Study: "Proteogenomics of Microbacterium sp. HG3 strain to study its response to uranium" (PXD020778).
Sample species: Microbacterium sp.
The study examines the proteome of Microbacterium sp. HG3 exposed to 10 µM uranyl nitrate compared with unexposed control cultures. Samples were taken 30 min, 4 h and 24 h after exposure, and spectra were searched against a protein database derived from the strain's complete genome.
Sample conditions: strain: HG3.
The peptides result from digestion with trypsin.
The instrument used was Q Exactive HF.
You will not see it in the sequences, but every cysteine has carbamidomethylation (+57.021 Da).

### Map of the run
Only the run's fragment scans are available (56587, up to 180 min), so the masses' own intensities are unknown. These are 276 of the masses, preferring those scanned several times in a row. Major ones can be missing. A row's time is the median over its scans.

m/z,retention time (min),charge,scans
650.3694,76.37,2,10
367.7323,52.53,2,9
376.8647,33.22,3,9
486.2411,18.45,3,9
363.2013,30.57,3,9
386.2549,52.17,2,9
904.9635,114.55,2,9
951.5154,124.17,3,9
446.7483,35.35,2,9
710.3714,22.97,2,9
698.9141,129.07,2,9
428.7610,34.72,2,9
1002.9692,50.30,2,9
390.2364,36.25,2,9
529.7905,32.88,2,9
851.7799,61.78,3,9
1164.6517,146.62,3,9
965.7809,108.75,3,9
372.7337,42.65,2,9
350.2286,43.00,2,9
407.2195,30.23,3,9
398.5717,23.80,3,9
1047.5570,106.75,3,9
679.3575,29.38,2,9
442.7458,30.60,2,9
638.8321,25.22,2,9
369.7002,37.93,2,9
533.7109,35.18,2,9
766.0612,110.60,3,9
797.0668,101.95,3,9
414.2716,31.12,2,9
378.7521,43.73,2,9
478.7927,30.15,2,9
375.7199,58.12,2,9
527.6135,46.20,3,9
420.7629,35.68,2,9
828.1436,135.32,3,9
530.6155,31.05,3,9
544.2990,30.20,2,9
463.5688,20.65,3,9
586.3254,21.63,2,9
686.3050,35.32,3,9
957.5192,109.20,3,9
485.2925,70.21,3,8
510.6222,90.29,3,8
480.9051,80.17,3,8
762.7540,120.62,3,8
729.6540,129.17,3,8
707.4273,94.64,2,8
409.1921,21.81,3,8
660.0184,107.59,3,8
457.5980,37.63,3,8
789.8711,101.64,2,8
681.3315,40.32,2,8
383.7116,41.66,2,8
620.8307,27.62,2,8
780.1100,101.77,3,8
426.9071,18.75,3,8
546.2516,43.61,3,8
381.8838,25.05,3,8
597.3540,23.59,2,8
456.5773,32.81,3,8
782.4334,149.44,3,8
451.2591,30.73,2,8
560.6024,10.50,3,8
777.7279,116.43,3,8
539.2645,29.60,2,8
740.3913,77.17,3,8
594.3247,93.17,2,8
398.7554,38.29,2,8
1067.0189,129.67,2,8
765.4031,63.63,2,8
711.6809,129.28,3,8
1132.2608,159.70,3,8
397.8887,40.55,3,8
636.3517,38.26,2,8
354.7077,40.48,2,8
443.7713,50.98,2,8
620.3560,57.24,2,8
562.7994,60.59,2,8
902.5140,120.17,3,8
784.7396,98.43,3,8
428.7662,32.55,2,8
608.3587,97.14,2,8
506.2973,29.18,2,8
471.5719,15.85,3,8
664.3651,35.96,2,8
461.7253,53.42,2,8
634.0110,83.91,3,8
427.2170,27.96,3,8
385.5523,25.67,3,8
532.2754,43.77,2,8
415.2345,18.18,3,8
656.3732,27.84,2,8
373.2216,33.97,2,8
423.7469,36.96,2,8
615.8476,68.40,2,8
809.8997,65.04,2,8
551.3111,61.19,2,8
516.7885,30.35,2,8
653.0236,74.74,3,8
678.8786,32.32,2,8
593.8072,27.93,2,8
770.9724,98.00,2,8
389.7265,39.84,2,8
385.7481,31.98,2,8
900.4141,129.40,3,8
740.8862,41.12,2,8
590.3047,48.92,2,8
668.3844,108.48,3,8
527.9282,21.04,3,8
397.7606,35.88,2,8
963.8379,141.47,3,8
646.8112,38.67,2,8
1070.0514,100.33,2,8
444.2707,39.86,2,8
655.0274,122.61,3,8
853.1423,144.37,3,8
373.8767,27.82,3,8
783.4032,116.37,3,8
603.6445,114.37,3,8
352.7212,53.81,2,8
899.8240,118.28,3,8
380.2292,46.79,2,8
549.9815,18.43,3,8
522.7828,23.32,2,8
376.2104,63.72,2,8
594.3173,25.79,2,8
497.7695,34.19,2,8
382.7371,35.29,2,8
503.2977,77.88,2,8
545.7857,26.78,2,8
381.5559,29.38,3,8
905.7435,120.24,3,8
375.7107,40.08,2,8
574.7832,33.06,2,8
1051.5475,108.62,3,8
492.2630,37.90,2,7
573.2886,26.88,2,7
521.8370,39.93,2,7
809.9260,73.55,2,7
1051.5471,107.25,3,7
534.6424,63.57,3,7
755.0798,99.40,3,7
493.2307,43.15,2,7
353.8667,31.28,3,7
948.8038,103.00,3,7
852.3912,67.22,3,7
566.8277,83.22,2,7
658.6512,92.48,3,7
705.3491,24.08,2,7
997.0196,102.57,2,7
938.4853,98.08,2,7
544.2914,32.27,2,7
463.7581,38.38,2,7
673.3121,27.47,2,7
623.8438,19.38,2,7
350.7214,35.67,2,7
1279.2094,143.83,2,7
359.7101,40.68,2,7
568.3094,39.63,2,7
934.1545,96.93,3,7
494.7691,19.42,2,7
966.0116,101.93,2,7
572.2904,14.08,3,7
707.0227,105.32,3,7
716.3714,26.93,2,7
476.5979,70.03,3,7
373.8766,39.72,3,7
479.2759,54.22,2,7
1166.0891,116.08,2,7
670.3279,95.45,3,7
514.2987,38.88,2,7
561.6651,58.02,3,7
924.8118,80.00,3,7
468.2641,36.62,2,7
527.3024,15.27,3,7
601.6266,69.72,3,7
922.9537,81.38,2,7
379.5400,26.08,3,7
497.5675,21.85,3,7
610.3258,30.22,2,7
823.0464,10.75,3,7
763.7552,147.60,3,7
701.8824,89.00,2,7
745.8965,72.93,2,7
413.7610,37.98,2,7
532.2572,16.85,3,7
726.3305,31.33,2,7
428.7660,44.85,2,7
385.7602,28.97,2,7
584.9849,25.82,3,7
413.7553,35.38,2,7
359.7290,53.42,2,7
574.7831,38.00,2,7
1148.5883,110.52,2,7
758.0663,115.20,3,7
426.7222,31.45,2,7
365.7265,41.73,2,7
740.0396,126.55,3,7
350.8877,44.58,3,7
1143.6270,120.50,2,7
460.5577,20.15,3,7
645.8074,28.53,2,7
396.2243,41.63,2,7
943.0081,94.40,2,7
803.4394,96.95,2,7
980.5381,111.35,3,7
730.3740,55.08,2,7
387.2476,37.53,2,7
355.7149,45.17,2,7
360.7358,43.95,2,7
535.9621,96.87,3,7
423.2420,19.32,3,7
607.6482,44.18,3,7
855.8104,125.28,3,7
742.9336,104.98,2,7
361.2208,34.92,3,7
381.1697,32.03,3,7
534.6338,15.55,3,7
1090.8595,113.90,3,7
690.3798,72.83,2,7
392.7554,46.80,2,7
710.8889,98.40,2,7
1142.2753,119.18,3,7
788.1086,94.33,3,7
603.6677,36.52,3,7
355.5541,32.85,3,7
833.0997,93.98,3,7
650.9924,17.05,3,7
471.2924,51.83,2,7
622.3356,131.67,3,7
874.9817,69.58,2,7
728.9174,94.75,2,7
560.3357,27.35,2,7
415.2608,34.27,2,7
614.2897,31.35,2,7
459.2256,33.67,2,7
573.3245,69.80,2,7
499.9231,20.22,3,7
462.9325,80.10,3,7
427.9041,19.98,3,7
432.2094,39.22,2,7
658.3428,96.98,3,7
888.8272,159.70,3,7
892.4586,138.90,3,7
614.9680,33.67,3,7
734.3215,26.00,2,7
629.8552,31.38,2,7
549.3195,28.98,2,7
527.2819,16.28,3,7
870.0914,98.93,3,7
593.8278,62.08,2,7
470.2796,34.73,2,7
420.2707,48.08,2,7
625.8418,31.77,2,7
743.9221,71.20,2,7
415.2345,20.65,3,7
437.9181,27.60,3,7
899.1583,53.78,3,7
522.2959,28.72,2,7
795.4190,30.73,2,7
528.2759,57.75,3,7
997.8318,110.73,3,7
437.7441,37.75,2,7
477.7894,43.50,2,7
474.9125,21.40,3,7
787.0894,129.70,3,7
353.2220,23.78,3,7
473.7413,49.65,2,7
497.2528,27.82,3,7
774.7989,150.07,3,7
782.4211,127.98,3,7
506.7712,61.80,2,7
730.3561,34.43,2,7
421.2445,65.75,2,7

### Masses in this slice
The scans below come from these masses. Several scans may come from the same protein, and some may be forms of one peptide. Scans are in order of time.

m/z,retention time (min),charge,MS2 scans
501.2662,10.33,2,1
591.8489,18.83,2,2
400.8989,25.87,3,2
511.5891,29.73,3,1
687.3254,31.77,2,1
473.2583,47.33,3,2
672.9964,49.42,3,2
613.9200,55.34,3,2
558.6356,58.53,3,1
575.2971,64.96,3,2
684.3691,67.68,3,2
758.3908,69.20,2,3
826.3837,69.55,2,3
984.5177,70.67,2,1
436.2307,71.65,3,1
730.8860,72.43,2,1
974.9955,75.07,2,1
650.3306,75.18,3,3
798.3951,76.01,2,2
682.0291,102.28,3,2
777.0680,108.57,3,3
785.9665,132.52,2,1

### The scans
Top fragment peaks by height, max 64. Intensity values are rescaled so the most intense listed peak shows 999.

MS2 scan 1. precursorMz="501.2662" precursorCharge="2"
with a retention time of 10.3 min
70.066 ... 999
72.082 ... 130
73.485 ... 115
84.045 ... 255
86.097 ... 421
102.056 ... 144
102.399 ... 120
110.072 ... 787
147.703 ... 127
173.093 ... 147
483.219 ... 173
Potential peptides: unassigned

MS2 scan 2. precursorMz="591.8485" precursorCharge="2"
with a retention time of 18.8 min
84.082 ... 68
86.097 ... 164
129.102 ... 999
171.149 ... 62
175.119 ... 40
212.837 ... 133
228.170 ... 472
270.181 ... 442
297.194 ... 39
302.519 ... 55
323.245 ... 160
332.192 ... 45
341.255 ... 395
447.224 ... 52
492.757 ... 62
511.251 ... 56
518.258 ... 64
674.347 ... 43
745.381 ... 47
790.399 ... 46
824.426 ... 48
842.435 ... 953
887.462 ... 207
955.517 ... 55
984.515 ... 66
Potential peptides:
1) VKIPAGVADGQK, almost certain
Matched peaks: 332.192 = y3, 447.224 = y4, 518.258 = y5, 674.347 = y7, 745.381 = y8, 842.435 = y9, 955.517 = y10, 228.170 = b2, 341.255 = b3, 129.102 = y1-H2O, 824.426 = y9-H2O, 323.245 = b3-H2O, 511.251 = int. PAGVAD, 84.082 = imm(K-NH3), 86.097 = imm(L/I)

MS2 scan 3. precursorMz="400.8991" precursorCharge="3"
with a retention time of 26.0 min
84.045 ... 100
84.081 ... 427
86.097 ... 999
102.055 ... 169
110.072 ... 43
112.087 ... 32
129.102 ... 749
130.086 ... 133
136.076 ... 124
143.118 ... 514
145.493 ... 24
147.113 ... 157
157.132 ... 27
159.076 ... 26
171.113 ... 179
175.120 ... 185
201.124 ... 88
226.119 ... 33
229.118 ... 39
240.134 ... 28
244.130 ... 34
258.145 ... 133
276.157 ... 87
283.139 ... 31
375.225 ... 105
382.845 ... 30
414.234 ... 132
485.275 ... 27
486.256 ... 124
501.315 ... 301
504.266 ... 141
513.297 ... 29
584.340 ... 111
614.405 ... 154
Potential peptides:
1) AVKVDAIEVEK, almost certain
Matched peaks: 147.113 = y1, 276.157 = y2, 375.225 = y3, 504.266 = y4, 171.113 = b2, 513.297 = b5, 584.340 = b6, 129.102 = y1-H2O, 130.086 = y1-NH3, 258.145 = y2-H2O, 486.256 = y4-H2O, 143.118 = a2, 201.124 = int. EV-CO, 229.118 = int. EV, 414.234 = int. KVDA, 84.045 = imm(E-H2O), 84.081 = imm(K-NH3), 86.097 = imm(L/I), 102.055 = imm(E)

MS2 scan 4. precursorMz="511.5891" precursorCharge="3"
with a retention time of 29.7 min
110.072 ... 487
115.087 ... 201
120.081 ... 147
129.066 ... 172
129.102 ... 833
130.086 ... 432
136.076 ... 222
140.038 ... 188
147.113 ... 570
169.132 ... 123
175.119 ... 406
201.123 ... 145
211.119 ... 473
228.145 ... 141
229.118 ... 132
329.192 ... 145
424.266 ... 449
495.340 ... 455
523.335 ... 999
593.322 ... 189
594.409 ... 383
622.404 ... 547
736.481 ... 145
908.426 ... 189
Potential peptides: not identified

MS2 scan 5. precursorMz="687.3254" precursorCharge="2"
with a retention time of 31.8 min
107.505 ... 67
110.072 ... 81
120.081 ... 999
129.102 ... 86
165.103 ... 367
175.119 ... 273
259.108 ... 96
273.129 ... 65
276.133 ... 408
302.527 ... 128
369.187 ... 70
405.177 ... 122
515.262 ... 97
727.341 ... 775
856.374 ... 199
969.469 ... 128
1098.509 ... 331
Potential peptides:
1) FQELEPDENPR, highly likely
Matched peaks: 175.119 = y1, 515.262 = y4, 727.341 = y6, 856.374 = y7, 969.469 = y8, 1098.509 = y9, 276.133 = b2, 405.177 = b3, 369.187 = y3-NH3, 259.108 = b2-NH3, 120.081 = imm(F)

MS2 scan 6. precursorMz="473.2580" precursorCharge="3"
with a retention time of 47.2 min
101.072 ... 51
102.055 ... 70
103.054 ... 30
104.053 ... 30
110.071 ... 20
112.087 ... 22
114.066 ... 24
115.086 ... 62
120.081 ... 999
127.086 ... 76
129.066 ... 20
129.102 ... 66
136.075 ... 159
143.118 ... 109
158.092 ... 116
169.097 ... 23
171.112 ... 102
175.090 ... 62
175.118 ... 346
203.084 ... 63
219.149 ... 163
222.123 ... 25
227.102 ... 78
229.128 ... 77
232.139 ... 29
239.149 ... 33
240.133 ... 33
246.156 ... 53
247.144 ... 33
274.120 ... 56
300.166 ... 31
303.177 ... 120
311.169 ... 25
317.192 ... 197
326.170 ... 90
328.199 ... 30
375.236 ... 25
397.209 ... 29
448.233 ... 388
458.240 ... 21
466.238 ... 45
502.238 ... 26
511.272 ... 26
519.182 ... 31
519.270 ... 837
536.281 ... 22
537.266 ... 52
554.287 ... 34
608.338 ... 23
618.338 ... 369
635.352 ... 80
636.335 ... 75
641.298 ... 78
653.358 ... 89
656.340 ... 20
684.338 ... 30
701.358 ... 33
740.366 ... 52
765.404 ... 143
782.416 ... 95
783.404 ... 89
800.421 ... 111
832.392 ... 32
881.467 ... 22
Potential peptides:
1) QKAPEVFVAMAAR, almost certain
Matched peaks: 175.118 = y1, 246.156 = y2, 317.192 = y3, 448.233 = y4, 519.270 = y5, 618.338 = y6, 765.404 = y7, 328.199 = b3, 554.287 = b5, 653.358 = b6, 800.421 = b7, 158.092 = y1-NH3, 229.128 = y2-NH3, 300.166 = y3-NH3, 502.238 = y5-NH3, 239.149 = b2-H2O, 240.133 = b2-NH3, 120.081 = b2-H2O++, 311.169 = b3-NH3, 536.281 = b5-H2O, 537.266 = b5-NH3, 635.352 = b6-H2O, 636.335 = b6-NH3, 782.416 = b7-H2O, 783.404 = b7-NH3, 101.072 = a1, 143.118 = int. VA-CO, 169.097 = int. AP, 171.112 = int. VA, 175.090 = int. AM-CO, 203.084 = int. AM, 219.149 = int. VF-CO, 227.102 = int. PE, 247.144 = int. VF, 274.120 = int. AMA, 326.170 = int. PEV, 397.209 = int. APEV, 102.055 = imm(E), 104.053 = imm(M), 112.087 = imm(R-NH3)

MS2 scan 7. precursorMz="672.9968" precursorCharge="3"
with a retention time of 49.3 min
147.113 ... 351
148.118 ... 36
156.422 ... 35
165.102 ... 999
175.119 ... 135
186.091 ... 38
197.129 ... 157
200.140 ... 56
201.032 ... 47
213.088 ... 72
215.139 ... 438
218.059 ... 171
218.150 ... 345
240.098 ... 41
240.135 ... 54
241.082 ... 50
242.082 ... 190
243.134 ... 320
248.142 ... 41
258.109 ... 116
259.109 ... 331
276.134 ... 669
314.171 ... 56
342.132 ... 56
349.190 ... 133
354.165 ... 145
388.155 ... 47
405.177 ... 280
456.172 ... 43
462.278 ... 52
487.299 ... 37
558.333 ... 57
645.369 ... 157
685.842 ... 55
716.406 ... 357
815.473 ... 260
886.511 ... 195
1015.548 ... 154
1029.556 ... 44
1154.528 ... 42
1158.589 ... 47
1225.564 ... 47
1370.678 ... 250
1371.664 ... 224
Against scan 5, this peptide measures about 643.33 Da heavier. Shared peaks include that scan's b2 and b3. Shifted by that mass: that scan's y4 to 1158.589 (y10 here), y6 to 1370.678 (y12 here).
Potential peptides:
1) FQELEPDENPRAELMAK, almost certain
Matched peaks: 147.113 = y1, 218.150 = y2, 349.190 = y3, 462.278 = y4, 1029.556 = y9, 1158.589 = y10, 1370.678 = y12, 685.842 = y12++, 276.134 = b2, 405.177 = b3, 200.140 = y2-H2O, 259.109 = b2-NH3, 388.155 = b3-NH3, 248.142 = a2, 314.171 = int. AEL, 342.132 = int. EPD, 456.172 = int. PDEN, 148.118 = y1 isotope
Looks chimeric with: GCLEAVASAGAIAR (2+, m/z 673.35): 175.119 = y1, 218.059 = b2, 487.299 = y5, 558.333 = y6, 645.369 = y7, 716.406 = y8, 815.473 = y9, 886.511 = y10, 1015.548 = y11

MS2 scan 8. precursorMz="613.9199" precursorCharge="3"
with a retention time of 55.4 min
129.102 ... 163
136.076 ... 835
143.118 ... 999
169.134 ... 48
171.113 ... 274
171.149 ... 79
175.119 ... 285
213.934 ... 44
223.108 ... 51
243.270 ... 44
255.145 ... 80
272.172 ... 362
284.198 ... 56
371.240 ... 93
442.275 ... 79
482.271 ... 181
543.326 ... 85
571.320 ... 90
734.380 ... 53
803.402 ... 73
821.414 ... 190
Potential peptides: unknown

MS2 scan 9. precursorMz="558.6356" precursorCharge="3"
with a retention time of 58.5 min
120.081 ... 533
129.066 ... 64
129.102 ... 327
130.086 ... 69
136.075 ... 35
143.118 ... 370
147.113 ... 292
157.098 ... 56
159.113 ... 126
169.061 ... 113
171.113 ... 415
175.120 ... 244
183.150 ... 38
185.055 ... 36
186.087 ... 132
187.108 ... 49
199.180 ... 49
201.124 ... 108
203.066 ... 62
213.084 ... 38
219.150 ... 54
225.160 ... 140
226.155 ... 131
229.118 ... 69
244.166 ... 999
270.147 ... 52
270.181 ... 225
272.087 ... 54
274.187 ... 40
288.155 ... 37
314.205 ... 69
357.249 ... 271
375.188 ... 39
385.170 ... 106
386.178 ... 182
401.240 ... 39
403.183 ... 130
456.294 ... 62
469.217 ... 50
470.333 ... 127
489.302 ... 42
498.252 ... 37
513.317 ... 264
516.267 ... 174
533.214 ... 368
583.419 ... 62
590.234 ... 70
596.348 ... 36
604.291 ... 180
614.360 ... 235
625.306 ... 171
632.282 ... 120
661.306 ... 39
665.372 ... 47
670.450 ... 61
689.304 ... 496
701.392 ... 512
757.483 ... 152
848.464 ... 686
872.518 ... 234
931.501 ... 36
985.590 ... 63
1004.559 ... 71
Potential peptides:
1) GRGDM[+15.9949]VGLDSSIILPK, almost certain
Matched peaks: 147.113 = y1, 244.166 = y2, 357.249 = y3, 470.333 = y4, 583.419 = y5, 670.450 = y6, 757.483 = y7, 872.518 = y8, 985.590 = y9, 386.178 = b4, 533.214 = b5, 632.282 = b6, 689.304 = b7, 129.102 = y1-H2O, 130.086 = y1-NH3, 226.155 = y2-H2O, 469.217 = b5-CH4SO, 625.306 = b7-CH4SO, 604.291 = a6, 661.306 = a7, 270.147 = int. SSI-H2O, 288.155 = int. SSI, 314.205 = int. SII, 401.240 = int. SSII, 403.183 = int. LDSS
Looks chimeric with: LGVFSTGPAIR (2+, m/z 559.32): 171.113 = b2, 175.120 = y1, 270.181 = b3, 456.294 = y4, 513.317 = y5, 614.360 = y6, 701.392 = y7, 848.464 = y8, 1004.559 = y10

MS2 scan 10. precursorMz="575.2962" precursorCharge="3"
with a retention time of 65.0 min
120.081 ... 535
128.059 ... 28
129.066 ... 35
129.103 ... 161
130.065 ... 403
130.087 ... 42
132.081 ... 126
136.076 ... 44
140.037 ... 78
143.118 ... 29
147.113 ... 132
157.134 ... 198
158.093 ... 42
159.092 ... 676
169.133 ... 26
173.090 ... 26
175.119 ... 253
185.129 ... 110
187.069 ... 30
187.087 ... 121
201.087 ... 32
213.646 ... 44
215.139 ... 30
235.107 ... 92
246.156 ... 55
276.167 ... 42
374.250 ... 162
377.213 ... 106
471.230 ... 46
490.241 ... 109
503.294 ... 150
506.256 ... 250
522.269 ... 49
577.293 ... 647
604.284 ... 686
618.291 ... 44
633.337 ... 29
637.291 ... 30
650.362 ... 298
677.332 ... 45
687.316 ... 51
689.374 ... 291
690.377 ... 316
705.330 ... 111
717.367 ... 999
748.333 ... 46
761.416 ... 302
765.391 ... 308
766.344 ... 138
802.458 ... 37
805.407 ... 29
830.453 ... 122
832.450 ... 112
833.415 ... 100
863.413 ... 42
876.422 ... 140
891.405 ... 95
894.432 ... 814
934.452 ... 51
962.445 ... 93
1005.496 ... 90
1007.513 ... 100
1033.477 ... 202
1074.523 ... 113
Potential peptides:
1) FRADNLIEDFEARK, almost certain
Matched peaks: 147.113 = y1, 374.250 = y3, 503.294 = y4, 650.362 = y5, 765.391 = y6, 894.432 = y7, 1007.513 = y8, 490.241 = b4, 604.284 = b5, 717.367 = b6, 830.453 = b7, 1074.523 = b9, 129.103 = y1-H2O, 130.087 = y1-NH3, 633.337 = y5-NH3, 876.422 = y7-H2O, 689.374 = a6, 802.458 = a7, 173.090 = int. EA-CO, 187.069 = int. AD, 201.087 = int. EA, 120.081 = imm(F)
Looks chimeric with: ARNEFSWAAIAETTR (3+, m/z 574.96): 175.119 = y1, 276.167 = y2, 377.213 = y3, 471.230 = b4, 506.256 = y4, 577.293 = y5, 690.377 = y6, 705.330 = b6, 761.416 = y7, 832.450 = y8, 962.445 = b8

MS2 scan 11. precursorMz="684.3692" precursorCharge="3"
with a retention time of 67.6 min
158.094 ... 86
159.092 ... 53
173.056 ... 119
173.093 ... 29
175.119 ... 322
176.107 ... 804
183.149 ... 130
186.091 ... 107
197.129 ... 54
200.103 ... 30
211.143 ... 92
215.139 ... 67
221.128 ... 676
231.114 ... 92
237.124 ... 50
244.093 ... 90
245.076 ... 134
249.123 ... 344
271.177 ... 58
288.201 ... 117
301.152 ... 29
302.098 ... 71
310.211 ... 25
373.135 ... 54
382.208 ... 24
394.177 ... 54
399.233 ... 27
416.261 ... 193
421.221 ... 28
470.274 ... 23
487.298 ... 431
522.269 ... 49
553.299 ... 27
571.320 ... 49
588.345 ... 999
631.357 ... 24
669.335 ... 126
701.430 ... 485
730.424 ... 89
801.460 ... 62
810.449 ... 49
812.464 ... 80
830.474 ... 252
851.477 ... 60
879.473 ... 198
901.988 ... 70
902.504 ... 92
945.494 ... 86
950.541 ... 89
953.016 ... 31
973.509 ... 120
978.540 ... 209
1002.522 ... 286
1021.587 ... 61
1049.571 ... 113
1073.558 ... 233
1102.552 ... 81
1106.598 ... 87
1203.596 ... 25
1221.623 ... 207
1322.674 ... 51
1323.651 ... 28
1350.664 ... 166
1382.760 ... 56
Potential peptides:
1) FTYTRPIVAGDELTAQLR, almost certain
Matched peaks: 175.119 = y1, 288.201 = y2, 416.261 = y3, 487.298 = y4, 588.345 = y5, 701.430 = y6, 830.474 = y7, 945.494 = y8, 1002.522 = y9, 1073.558 = y10, 1382.760 = y13, 901.988 = y16++, 249.123 = b2, 669.335 = b5, 879.473 = b7, 978.540 = b8, 1049.571 = b9, 1106.598 = b10, 1221.623 = b11, 1350.664 = b12, 158.094 = y1-NH3, 271.177 = y2-NH3, 399.233 = y3-NH3, 470.274 = y4-NH3, 571.320 = y5-NH3, 812.464 = y7-H2O, 231.114 = b2-H2O, 394.177 = b3-H2O, 221.128 = a2, 851.477 = a7, 950.541 = a8, 1021.587 = a9, 1322.674 = a12, 173.056 = int. GD, 173.093 = int. TA, 183.149 = int. PI-CO, 197.129 = int. LT-H2O, 200.103 = int. AQ, 211.143 = int. PI, 215.139 = int. LT, 244.093 = int. AGD, 245.076 = int. DE, 301.152 = int. TAQ, 302.098 = int. GDE, 310.211 = int. PIV, 373.135 = int. AGDE, 421.221 = int. YTR, 522.269 = int. TYTR, 553.299 = int. PIVAGD

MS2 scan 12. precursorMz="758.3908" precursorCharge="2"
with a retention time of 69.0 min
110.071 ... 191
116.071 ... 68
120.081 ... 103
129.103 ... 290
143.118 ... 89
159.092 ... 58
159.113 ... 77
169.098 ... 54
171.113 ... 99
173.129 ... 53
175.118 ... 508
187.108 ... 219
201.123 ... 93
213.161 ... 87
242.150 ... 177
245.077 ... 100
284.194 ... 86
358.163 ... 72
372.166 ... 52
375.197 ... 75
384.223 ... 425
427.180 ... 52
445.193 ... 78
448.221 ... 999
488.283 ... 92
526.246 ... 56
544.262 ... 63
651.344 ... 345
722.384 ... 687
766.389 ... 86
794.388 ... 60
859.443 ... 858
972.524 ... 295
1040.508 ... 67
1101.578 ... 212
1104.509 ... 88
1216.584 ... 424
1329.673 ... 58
Potential peptides:
1) VSIDELHAYLAER, almost certain
Matched peaks: 175.118 = y1, 375.197 = y3, 488.283 = y4, 651.344 = y5, 722.384 = y6, 859.443 = y7, 972.524 = y8, 1101.578 = y9, 1216.584 = y10, 1329.673 = y11, 187.108 = b2, 544.262 = b5, 169.098 = b2-H2O, 526.246 = b5-H2O, 159.113 = a2, 173.129 = int. SI-CO, 201.123 = int. SI, 245.077 = int. DE, 358.163 = int. IDE, 372.166 = int. HAY, 445.193 = int. SIDE, 110.071 = imm(H)

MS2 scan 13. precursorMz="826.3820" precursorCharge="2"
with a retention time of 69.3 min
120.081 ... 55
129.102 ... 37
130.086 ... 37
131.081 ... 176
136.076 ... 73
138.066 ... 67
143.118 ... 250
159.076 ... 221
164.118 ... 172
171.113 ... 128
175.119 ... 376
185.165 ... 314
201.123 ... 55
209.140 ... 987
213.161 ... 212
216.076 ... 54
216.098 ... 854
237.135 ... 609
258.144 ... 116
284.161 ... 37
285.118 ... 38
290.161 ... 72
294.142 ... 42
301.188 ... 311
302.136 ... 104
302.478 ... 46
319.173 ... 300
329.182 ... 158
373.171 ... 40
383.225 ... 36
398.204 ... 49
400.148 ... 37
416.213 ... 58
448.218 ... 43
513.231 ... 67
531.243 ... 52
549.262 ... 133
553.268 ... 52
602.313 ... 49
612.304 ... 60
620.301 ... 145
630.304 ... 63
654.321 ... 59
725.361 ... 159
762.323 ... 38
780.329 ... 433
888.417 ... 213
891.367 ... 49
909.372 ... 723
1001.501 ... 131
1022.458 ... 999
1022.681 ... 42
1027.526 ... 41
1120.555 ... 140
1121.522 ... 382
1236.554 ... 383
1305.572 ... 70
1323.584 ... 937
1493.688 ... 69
Potential peptides:
1) SAGLSDVLECATEGSR, almost certain
Matched peaks: 175.119 = y1, 319.173 = y3, 448.218 = y4, 549.262 = y5, 620.301 = y6, 780.329 = y7, 909.372 = y8, 1022.458 = y9, 1121.522 = y10, 1236.554 = y11, 1323.584 = y12, 1493.688 = y14, 159.076 = b2, 216.098 = b3, 329.182 = b4, 416.213 = b5, 531.243 = b6, 630.304 = b7, 762.323 = y7-H2O, 891.367 = y8-H2O, 1305.572 = y12-H2O, 398.204 = b5-H2O, 513.231 = b6-H2O, 612.304 = b7-H2O, 131.081 = a2, 301.188 = a4, 602.313 = a7, 143.118 = int. GL-CO, 171.113 = int. GL, 185.165 = int. VL-CO, 201.123 = int. LS, 213.161 = int. VL, 258.144 = int. GLS, 302.136 = int. SDV, 373.171 = int. GLSD

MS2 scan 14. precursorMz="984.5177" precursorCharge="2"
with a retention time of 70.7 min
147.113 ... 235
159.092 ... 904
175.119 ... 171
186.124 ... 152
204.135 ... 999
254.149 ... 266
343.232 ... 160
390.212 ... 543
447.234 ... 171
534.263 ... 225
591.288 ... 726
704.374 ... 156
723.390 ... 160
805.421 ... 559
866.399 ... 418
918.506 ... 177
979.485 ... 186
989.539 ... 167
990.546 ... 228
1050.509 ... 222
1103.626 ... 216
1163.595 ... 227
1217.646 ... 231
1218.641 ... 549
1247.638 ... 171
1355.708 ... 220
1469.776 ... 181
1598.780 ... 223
Potential peptides:
1) LTGVENHDIALTLGSGWGK, almost certain
Matched peaks: 147.113 = y1, 204.135 = y2, 390.212 = y3, 447.234 = y4, 534.263 = y5, 591.288 = y6, 704.374 = y7, 805.421 = y8, 918.506 = y9, 989.539 = y10, 1217.646 = y12, 866.399 = b8, 979.485 = b9, 1050.509 = b10, 1163.595 = b11, 186.124 = y2-H2O, 254.149 = b3-H2O, 1247.638 = b12-NH3, 159.092 = imm(W)

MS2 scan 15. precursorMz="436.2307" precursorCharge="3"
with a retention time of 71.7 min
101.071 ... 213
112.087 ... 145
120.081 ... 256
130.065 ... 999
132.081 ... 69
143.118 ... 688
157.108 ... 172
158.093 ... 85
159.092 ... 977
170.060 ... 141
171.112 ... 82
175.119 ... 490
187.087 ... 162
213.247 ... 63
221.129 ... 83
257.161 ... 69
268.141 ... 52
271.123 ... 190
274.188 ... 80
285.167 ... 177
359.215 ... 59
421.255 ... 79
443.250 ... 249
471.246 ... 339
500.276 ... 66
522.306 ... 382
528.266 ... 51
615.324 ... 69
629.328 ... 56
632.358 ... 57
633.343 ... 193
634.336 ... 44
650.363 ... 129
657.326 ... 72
Potential peptides:
1) RQWWQTFVR, almost certain
Matched peaks: 175.119 = y1, 274.188 = y2, 421.255 = y3, 522.306 = y4, 650.363 = y5, 285.167 = b2, 471.246 = b3, 657.326 = b4, 157.108 = y1-H2O, 158.093 = y1-NH3, 257.161 = y2-NH3, 632.358 = y5-H2O, 633.343 = y5-NH3, 268.141 = b2-NH3, 443.250 = a3, 629.328 = a4, 101.071 = imm(Q), 112.087 = imm(R-NH3), 120.081 = imm(F), 159.092 = imm(W)

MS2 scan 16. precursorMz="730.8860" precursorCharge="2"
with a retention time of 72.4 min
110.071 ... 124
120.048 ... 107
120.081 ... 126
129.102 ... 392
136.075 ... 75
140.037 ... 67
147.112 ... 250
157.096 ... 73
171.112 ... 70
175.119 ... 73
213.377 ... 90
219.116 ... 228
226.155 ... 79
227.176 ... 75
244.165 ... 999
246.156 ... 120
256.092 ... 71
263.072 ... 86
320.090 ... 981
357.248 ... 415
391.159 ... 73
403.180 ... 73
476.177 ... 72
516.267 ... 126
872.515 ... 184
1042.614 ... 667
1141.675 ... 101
Compared with scan 9, this peptide measures about 213.13 Da lighter. Shared peaks include scan 9's y1, y2, y3 and y8. Shifted by that mass: that scan's b5 to 320.090 (b3 here), b7 to 476.177 (b5 here).
Potential peptides:
1) GDM[+15.9949]VGLDSSIILPK, almost certain
Matched peaks: 147.112 = y1, 244.165 = y2, 357.248 = y3, 872.515 = y8, 1042.614 = y10, 1141.675 = y11, 320.090 = b3, 476.177 = b5, 129.102 = y1-H2O, 226.155 = y2-H2O, 256.092 = b3-CH4SO, 157.096 = int. VG, 171.112 = int. GL, 227.176 = int. II, 403.180 = int. LDSS

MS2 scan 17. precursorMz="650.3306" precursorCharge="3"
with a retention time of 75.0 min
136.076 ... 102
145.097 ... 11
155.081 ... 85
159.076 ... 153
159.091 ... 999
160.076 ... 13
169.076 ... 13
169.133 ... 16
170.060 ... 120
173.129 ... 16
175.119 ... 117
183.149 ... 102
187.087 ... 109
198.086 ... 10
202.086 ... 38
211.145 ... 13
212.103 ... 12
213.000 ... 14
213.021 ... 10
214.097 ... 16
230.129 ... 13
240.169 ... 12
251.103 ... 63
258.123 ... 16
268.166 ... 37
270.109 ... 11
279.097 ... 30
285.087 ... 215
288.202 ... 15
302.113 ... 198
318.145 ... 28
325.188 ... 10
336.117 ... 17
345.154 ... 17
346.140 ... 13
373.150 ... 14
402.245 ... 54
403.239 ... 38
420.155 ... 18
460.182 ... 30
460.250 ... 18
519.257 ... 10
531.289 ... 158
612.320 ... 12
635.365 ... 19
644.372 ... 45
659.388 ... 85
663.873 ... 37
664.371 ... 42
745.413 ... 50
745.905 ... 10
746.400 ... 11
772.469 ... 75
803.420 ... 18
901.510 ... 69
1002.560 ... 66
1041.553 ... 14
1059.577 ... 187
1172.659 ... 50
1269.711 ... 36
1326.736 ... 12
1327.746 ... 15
Potential peptides:
1) SAWDYGPLGTELKENIR, almost certain
Matched peaks: 175.119 = y1, 288.202 = y2, 402.245 = y3, 531.289 = y4, 659.388 = y5, 772.469 = y6, 901.510 = y7, 1002.560 = y8, 1059.577 = y9, 1172.659 = y10, 1269.711 = y11, 635.365 = y11++, 1326.736 = y12, 663.873 = y12++, 745.413 = y13++, 159.076 = b2, 345.154 = b3, 460.182 = b4, 1041.553 = y9-H2O, 155.081 = int. GP, 183.149 = int. PL-CO, 211.145 = int. PL, 230.129 = int. AW-CO, 251.103 = int. DY-CO, 258.123 = int. AW, 268.166 = int. GPL, 279.097 = int. DY, 302.113 = int. WD, 318.145 = int. YGP, 325.188 = int. GPLG, 336.117 = int. DYG, 373.150 = int. AWD, 136.076 = imm(Y), 159.091 = imm(W), 664.371 = y12++ isotope, 1327.746 = y12 isotope

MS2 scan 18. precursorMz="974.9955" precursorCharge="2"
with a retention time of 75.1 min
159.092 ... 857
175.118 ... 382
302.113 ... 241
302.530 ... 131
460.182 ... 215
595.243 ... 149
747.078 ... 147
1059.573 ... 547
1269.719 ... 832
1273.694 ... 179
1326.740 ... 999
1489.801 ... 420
Same neutral mass as scan 17, at another charge and at about the same time. The peaks in common include that scan's b4, y1, y9, y11 and y12.
Potential peptides:
1) SAWDYGPLGTELKENIR, highly likely
Matched peaks: 175.118 = y1, 1059.573 = y9, 1269.719 = y11, 1326.740 = y12, 1489.801 = y13, 460.182 = b4, 302.113 = int. WD, 159.092 = imm(W)

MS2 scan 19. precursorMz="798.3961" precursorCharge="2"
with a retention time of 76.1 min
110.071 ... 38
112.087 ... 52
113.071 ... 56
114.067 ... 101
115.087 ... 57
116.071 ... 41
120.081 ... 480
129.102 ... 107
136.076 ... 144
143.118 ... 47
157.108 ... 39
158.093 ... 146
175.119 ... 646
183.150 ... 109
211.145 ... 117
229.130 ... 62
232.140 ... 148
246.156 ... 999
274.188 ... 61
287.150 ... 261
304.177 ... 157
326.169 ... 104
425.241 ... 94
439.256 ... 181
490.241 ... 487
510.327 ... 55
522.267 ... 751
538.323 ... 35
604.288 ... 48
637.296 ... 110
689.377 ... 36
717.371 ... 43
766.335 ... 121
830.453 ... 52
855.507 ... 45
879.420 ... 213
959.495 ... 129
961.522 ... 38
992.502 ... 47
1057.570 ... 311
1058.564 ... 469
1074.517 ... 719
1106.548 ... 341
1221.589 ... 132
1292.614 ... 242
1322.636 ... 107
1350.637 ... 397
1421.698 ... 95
Compared with scan 10, this peptide measures about 128.09 Da lighter. The peaks in common include that scan's b4, b5, b6, b7 and b9. Moved by the same mass: scan 10's y3 to 246.156 (y2 here), y5 to 522.267 (y4 here), y6 to 637.296 (y5 here), y7 to 766.335 (y6 here), y8 to 879.420 (y7 here).
Potential peptides:
1) FRADNLIEDFEAR, almost certain
Matched peaks: 175.119 = y1, 246.156 = y2, 522.267 = y4, 637.296 = y5, 766.335 = y6, 879.420 = y7, 992.502 = y8, 1106.548 = y9, 1292.614 = y11, 304.177 = b2, 490.241 = b4, 604.288 = b5, 717.371 = b6, 830.453 = b7, 959.495 = b8, 1074.517 = b9, 1221.589 = b10, 1350.637 = b11, 157.108 = y1-H2O, 158.093 = y1-NH3, 229.130 = y2-NH3, 287.150 = b2-NH3, 689.377 = a6, 1322.636 = a11, 112.087 = imm(R-NH3), 120.081 = imm(F)

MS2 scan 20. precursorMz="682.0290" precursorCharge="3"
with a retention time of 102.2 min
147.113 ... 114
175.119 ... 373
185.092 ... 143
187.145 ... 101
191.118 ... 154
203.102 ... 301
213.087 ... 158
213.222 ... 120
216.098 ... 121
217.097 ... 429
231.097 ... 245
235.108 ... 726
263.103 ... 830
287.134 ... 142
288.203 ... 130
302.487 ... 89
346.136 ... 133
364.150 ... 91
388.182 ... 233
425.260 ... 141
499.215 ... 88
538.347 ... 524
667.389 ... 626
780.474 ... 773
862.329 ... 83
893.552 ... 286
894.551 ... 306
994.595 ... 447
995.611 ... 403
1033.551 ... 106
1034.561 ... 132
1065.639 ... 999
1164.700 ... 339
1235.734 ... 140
Potential peptides:
1) FDTETTNAVATLIELHLR, almost certain
Matched peaks: 175.119 = y1, 288.203 = y2, 425.260 = y3, 538.347 = y4, 667.389 = y5, 780.474 = y6, 893.552 = y7, 994.595 = y8, 1065.639 = y9, 1164.700 = y10, 1235.734 = y11, 263.103 = b2, 364.150 = b3, 346.136 = b3-H2O, 235.108 = a2, 185.092 = int. TT-H2O, 203.102 = int. TT, 213.087 = int. TE-H2O, 216.098 = int. TN, 231.097 = int. TE, 287.134 = int. TNA, 388.182 = int. TTNA, 894.551 = y7 isotope

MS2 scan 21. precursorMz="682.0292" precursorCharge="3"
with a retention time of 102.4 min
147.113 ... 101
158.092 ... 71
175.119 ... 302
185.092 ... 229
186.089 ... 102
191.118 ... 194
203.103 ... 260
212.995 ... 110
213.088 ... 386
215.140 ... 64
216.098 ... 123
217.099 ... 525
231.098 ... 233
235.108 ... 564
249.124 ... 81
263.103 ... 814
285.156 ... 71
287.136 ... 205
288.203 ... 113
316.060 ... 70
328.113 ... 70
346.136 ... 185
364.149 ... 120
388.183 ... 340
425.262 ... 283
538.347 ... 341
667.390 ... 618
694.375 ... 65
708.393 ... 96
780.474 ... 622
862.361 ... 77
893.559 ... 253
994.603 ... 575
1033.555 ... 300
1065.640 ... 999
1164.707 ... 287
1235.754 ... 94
The same precursor as scan 20 and at about the same time. Shared peaks include that scan's y4, y5, y6, y7, y8, y9, y10 and y11.
Potential peptides:
1) FDTETTNAVATLIELHLR, almost certain
Matched peaks: 175.119 = y1, 288.203 = y2, 425.262 = y3, 538.347 = y4, 667.390 = y5, 780.474 = y6, 893.559 = y7, 994.603 = y8, 1065.640 = y9, 1164.707 = y10, 1235.754 = y11, 263.103 = b2, 364.149 = b3, 158.092 = y1-NH3, 346.136 = b3-H2O, 862.361 = b8-H2O, 235.108 = a2, 185.092 = int. TT-H2O, 186.089 = int. NA, 203.103 = int. TT, 213.088 = int. TE-H2O, 215.140 = int. TL, 216.098 = int. TN, 231.098 = int. TE, 285.156 = int. NAV, 287.136 = int. TNA, 388.183 = int. TTNA

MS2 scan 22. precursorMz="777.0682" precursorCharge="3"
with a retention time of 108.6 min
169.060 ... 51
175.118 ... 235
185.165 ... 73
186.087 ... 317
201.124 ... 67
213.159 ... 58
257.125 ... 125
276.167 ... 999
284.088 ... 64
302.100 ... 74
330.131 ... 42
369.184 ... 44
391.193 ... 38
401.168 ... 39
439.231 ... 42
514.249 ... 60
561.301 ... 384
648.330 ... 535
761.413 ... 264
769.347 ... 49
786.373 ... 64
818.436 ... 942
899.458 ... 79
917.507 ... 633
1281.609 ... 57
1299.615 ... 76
Potential peptides:
1) ANASLDDVLVEDGIVGISGIDTR, almost certain
Matched peaks: 175.118 = y1, 276.167 = y2, 391.193 = y3, 561.301 = y5, 648.330 = y6, 761.413 = y7, 818.436 = y8, 917.507 = y9, 186.087 = b2, 257.125 = b3, 786.373 = b8, 899.458 = b9, 1299.615 = b13, 169.060 = b2-NH3, 439.231 = b5-H2O, 769.347 = b8-NH3, 1281.609 = b13-H2O, 185.165 = int. VL-CO, 201.124 = int. SL, 213.159 = int. VL, 284.088 = int. EDG-H2O, 302.100 = int. EDG, 330.131 = int. DDV, 401.168 = int. VEDG

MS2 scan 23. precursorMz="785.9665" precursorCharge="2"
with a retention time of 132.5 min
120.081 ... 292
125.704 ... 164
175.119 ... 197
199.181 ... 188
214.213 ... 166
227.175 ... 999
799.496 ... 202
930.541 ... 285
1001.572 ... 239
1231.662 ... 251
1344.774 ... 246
Potential peptides:
1) ILIETAMALIDVIR, highly likely
Matched peaks: 175.119 = y1, 799.496 = y7, 930.541 = y8, 1001.572 = y9, 1231.662 = y11, 1344.774 = y12, 227.175 = b2, 199.181 = a2

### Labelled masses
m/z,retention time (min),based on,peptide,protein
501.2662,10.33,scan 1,unknown,-
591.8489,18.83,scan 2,VKIPAGVADGQK,DnaJ domain-containing protein (A0AAD3X2F8)
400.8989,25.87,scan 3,AVKVDAIEVEK,-
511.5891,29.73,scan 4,unknown,-
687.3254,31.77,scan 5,FQELEPDENPR,DnaJ domain-containing protein (A0AAD3X2F8)
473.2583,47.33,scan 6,QKAPEVFVAMAAR,-
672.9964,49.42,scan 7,FQELEPDENPRAELMAK,DnaJ domain-containing protein (A0AAD3X2F8)
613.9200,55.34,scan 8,unknown,-
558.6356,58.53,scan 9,GRGDM[+15.9949]VGLDSSIILPK,Glycine--tRNA ligase (A0ACD4B4R8)
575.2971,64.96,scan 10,FRADNLIEDFEARK,Glycine--tRNA ligase (A0ACD4B4R8)
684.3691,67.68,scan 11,FTYTRPIVAGDELTAQLR,UPF0336 protein PWF71_13570 (A0AAJ5SML1)
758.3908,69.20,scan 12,VSIDELHAYLAER,Glycine--tRNA ligase (A0ACD4B4R8)
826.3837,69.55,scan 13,SAGLSDVLECATEGSR,-
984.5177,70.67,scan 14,LTGVENHDIALTLGSGWGK,-
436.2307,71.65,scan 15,RQWWQTFVR,Glycine--tRNA ligase (A0ACD4B4R8)
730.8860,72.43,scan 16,GDM[+15.9949]VGLDSSIILPK,Glycine--tRNA ligase (A0ACD4B4R8)
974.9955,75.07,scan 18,SAWDYGPLGTELKENIR,Glycine--tRNA ligase (A0ACD4B4R8)
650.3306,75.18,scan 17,SAWDYGPLGTELKENIR,Glycine--tRNA ligase (A0ACD4B4R8)
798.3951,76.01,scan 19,FRADNLIEDFEAR,Glycine--tRNA ligase (A0ACD4B4R8)
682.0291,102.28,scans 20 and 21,FDTETTNAVATLIELHLR,-
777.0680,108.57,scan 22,ANASLDDVLVEDGIVGISGIDTR,-
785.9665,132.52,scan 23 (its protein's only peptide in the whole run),ILIETAMALIDVIR,CGNR zinc finger domain-containing protein (A0AAJ5VAD8) (rests on one peptide)

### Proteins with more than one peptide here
- Scans 2, 5 and 7: 3 peptides of DnaJ domain-containing protein (F6W70_00845, A0AAD3X2F8, Microbacterium maritypicum). These scans cover residues 179-190 and 308-324 of its 327 residues.
- Scans 9, 10, 12, 15, 16, 17, 18 and 19: 7 peptides of Glycine--tRNA ligase (NMQ05_16380, A0ACD4B4R8, Microbacterium maritypicum). These scans cover residues 32-73, 99-112 and 445-457 of its 461 residues.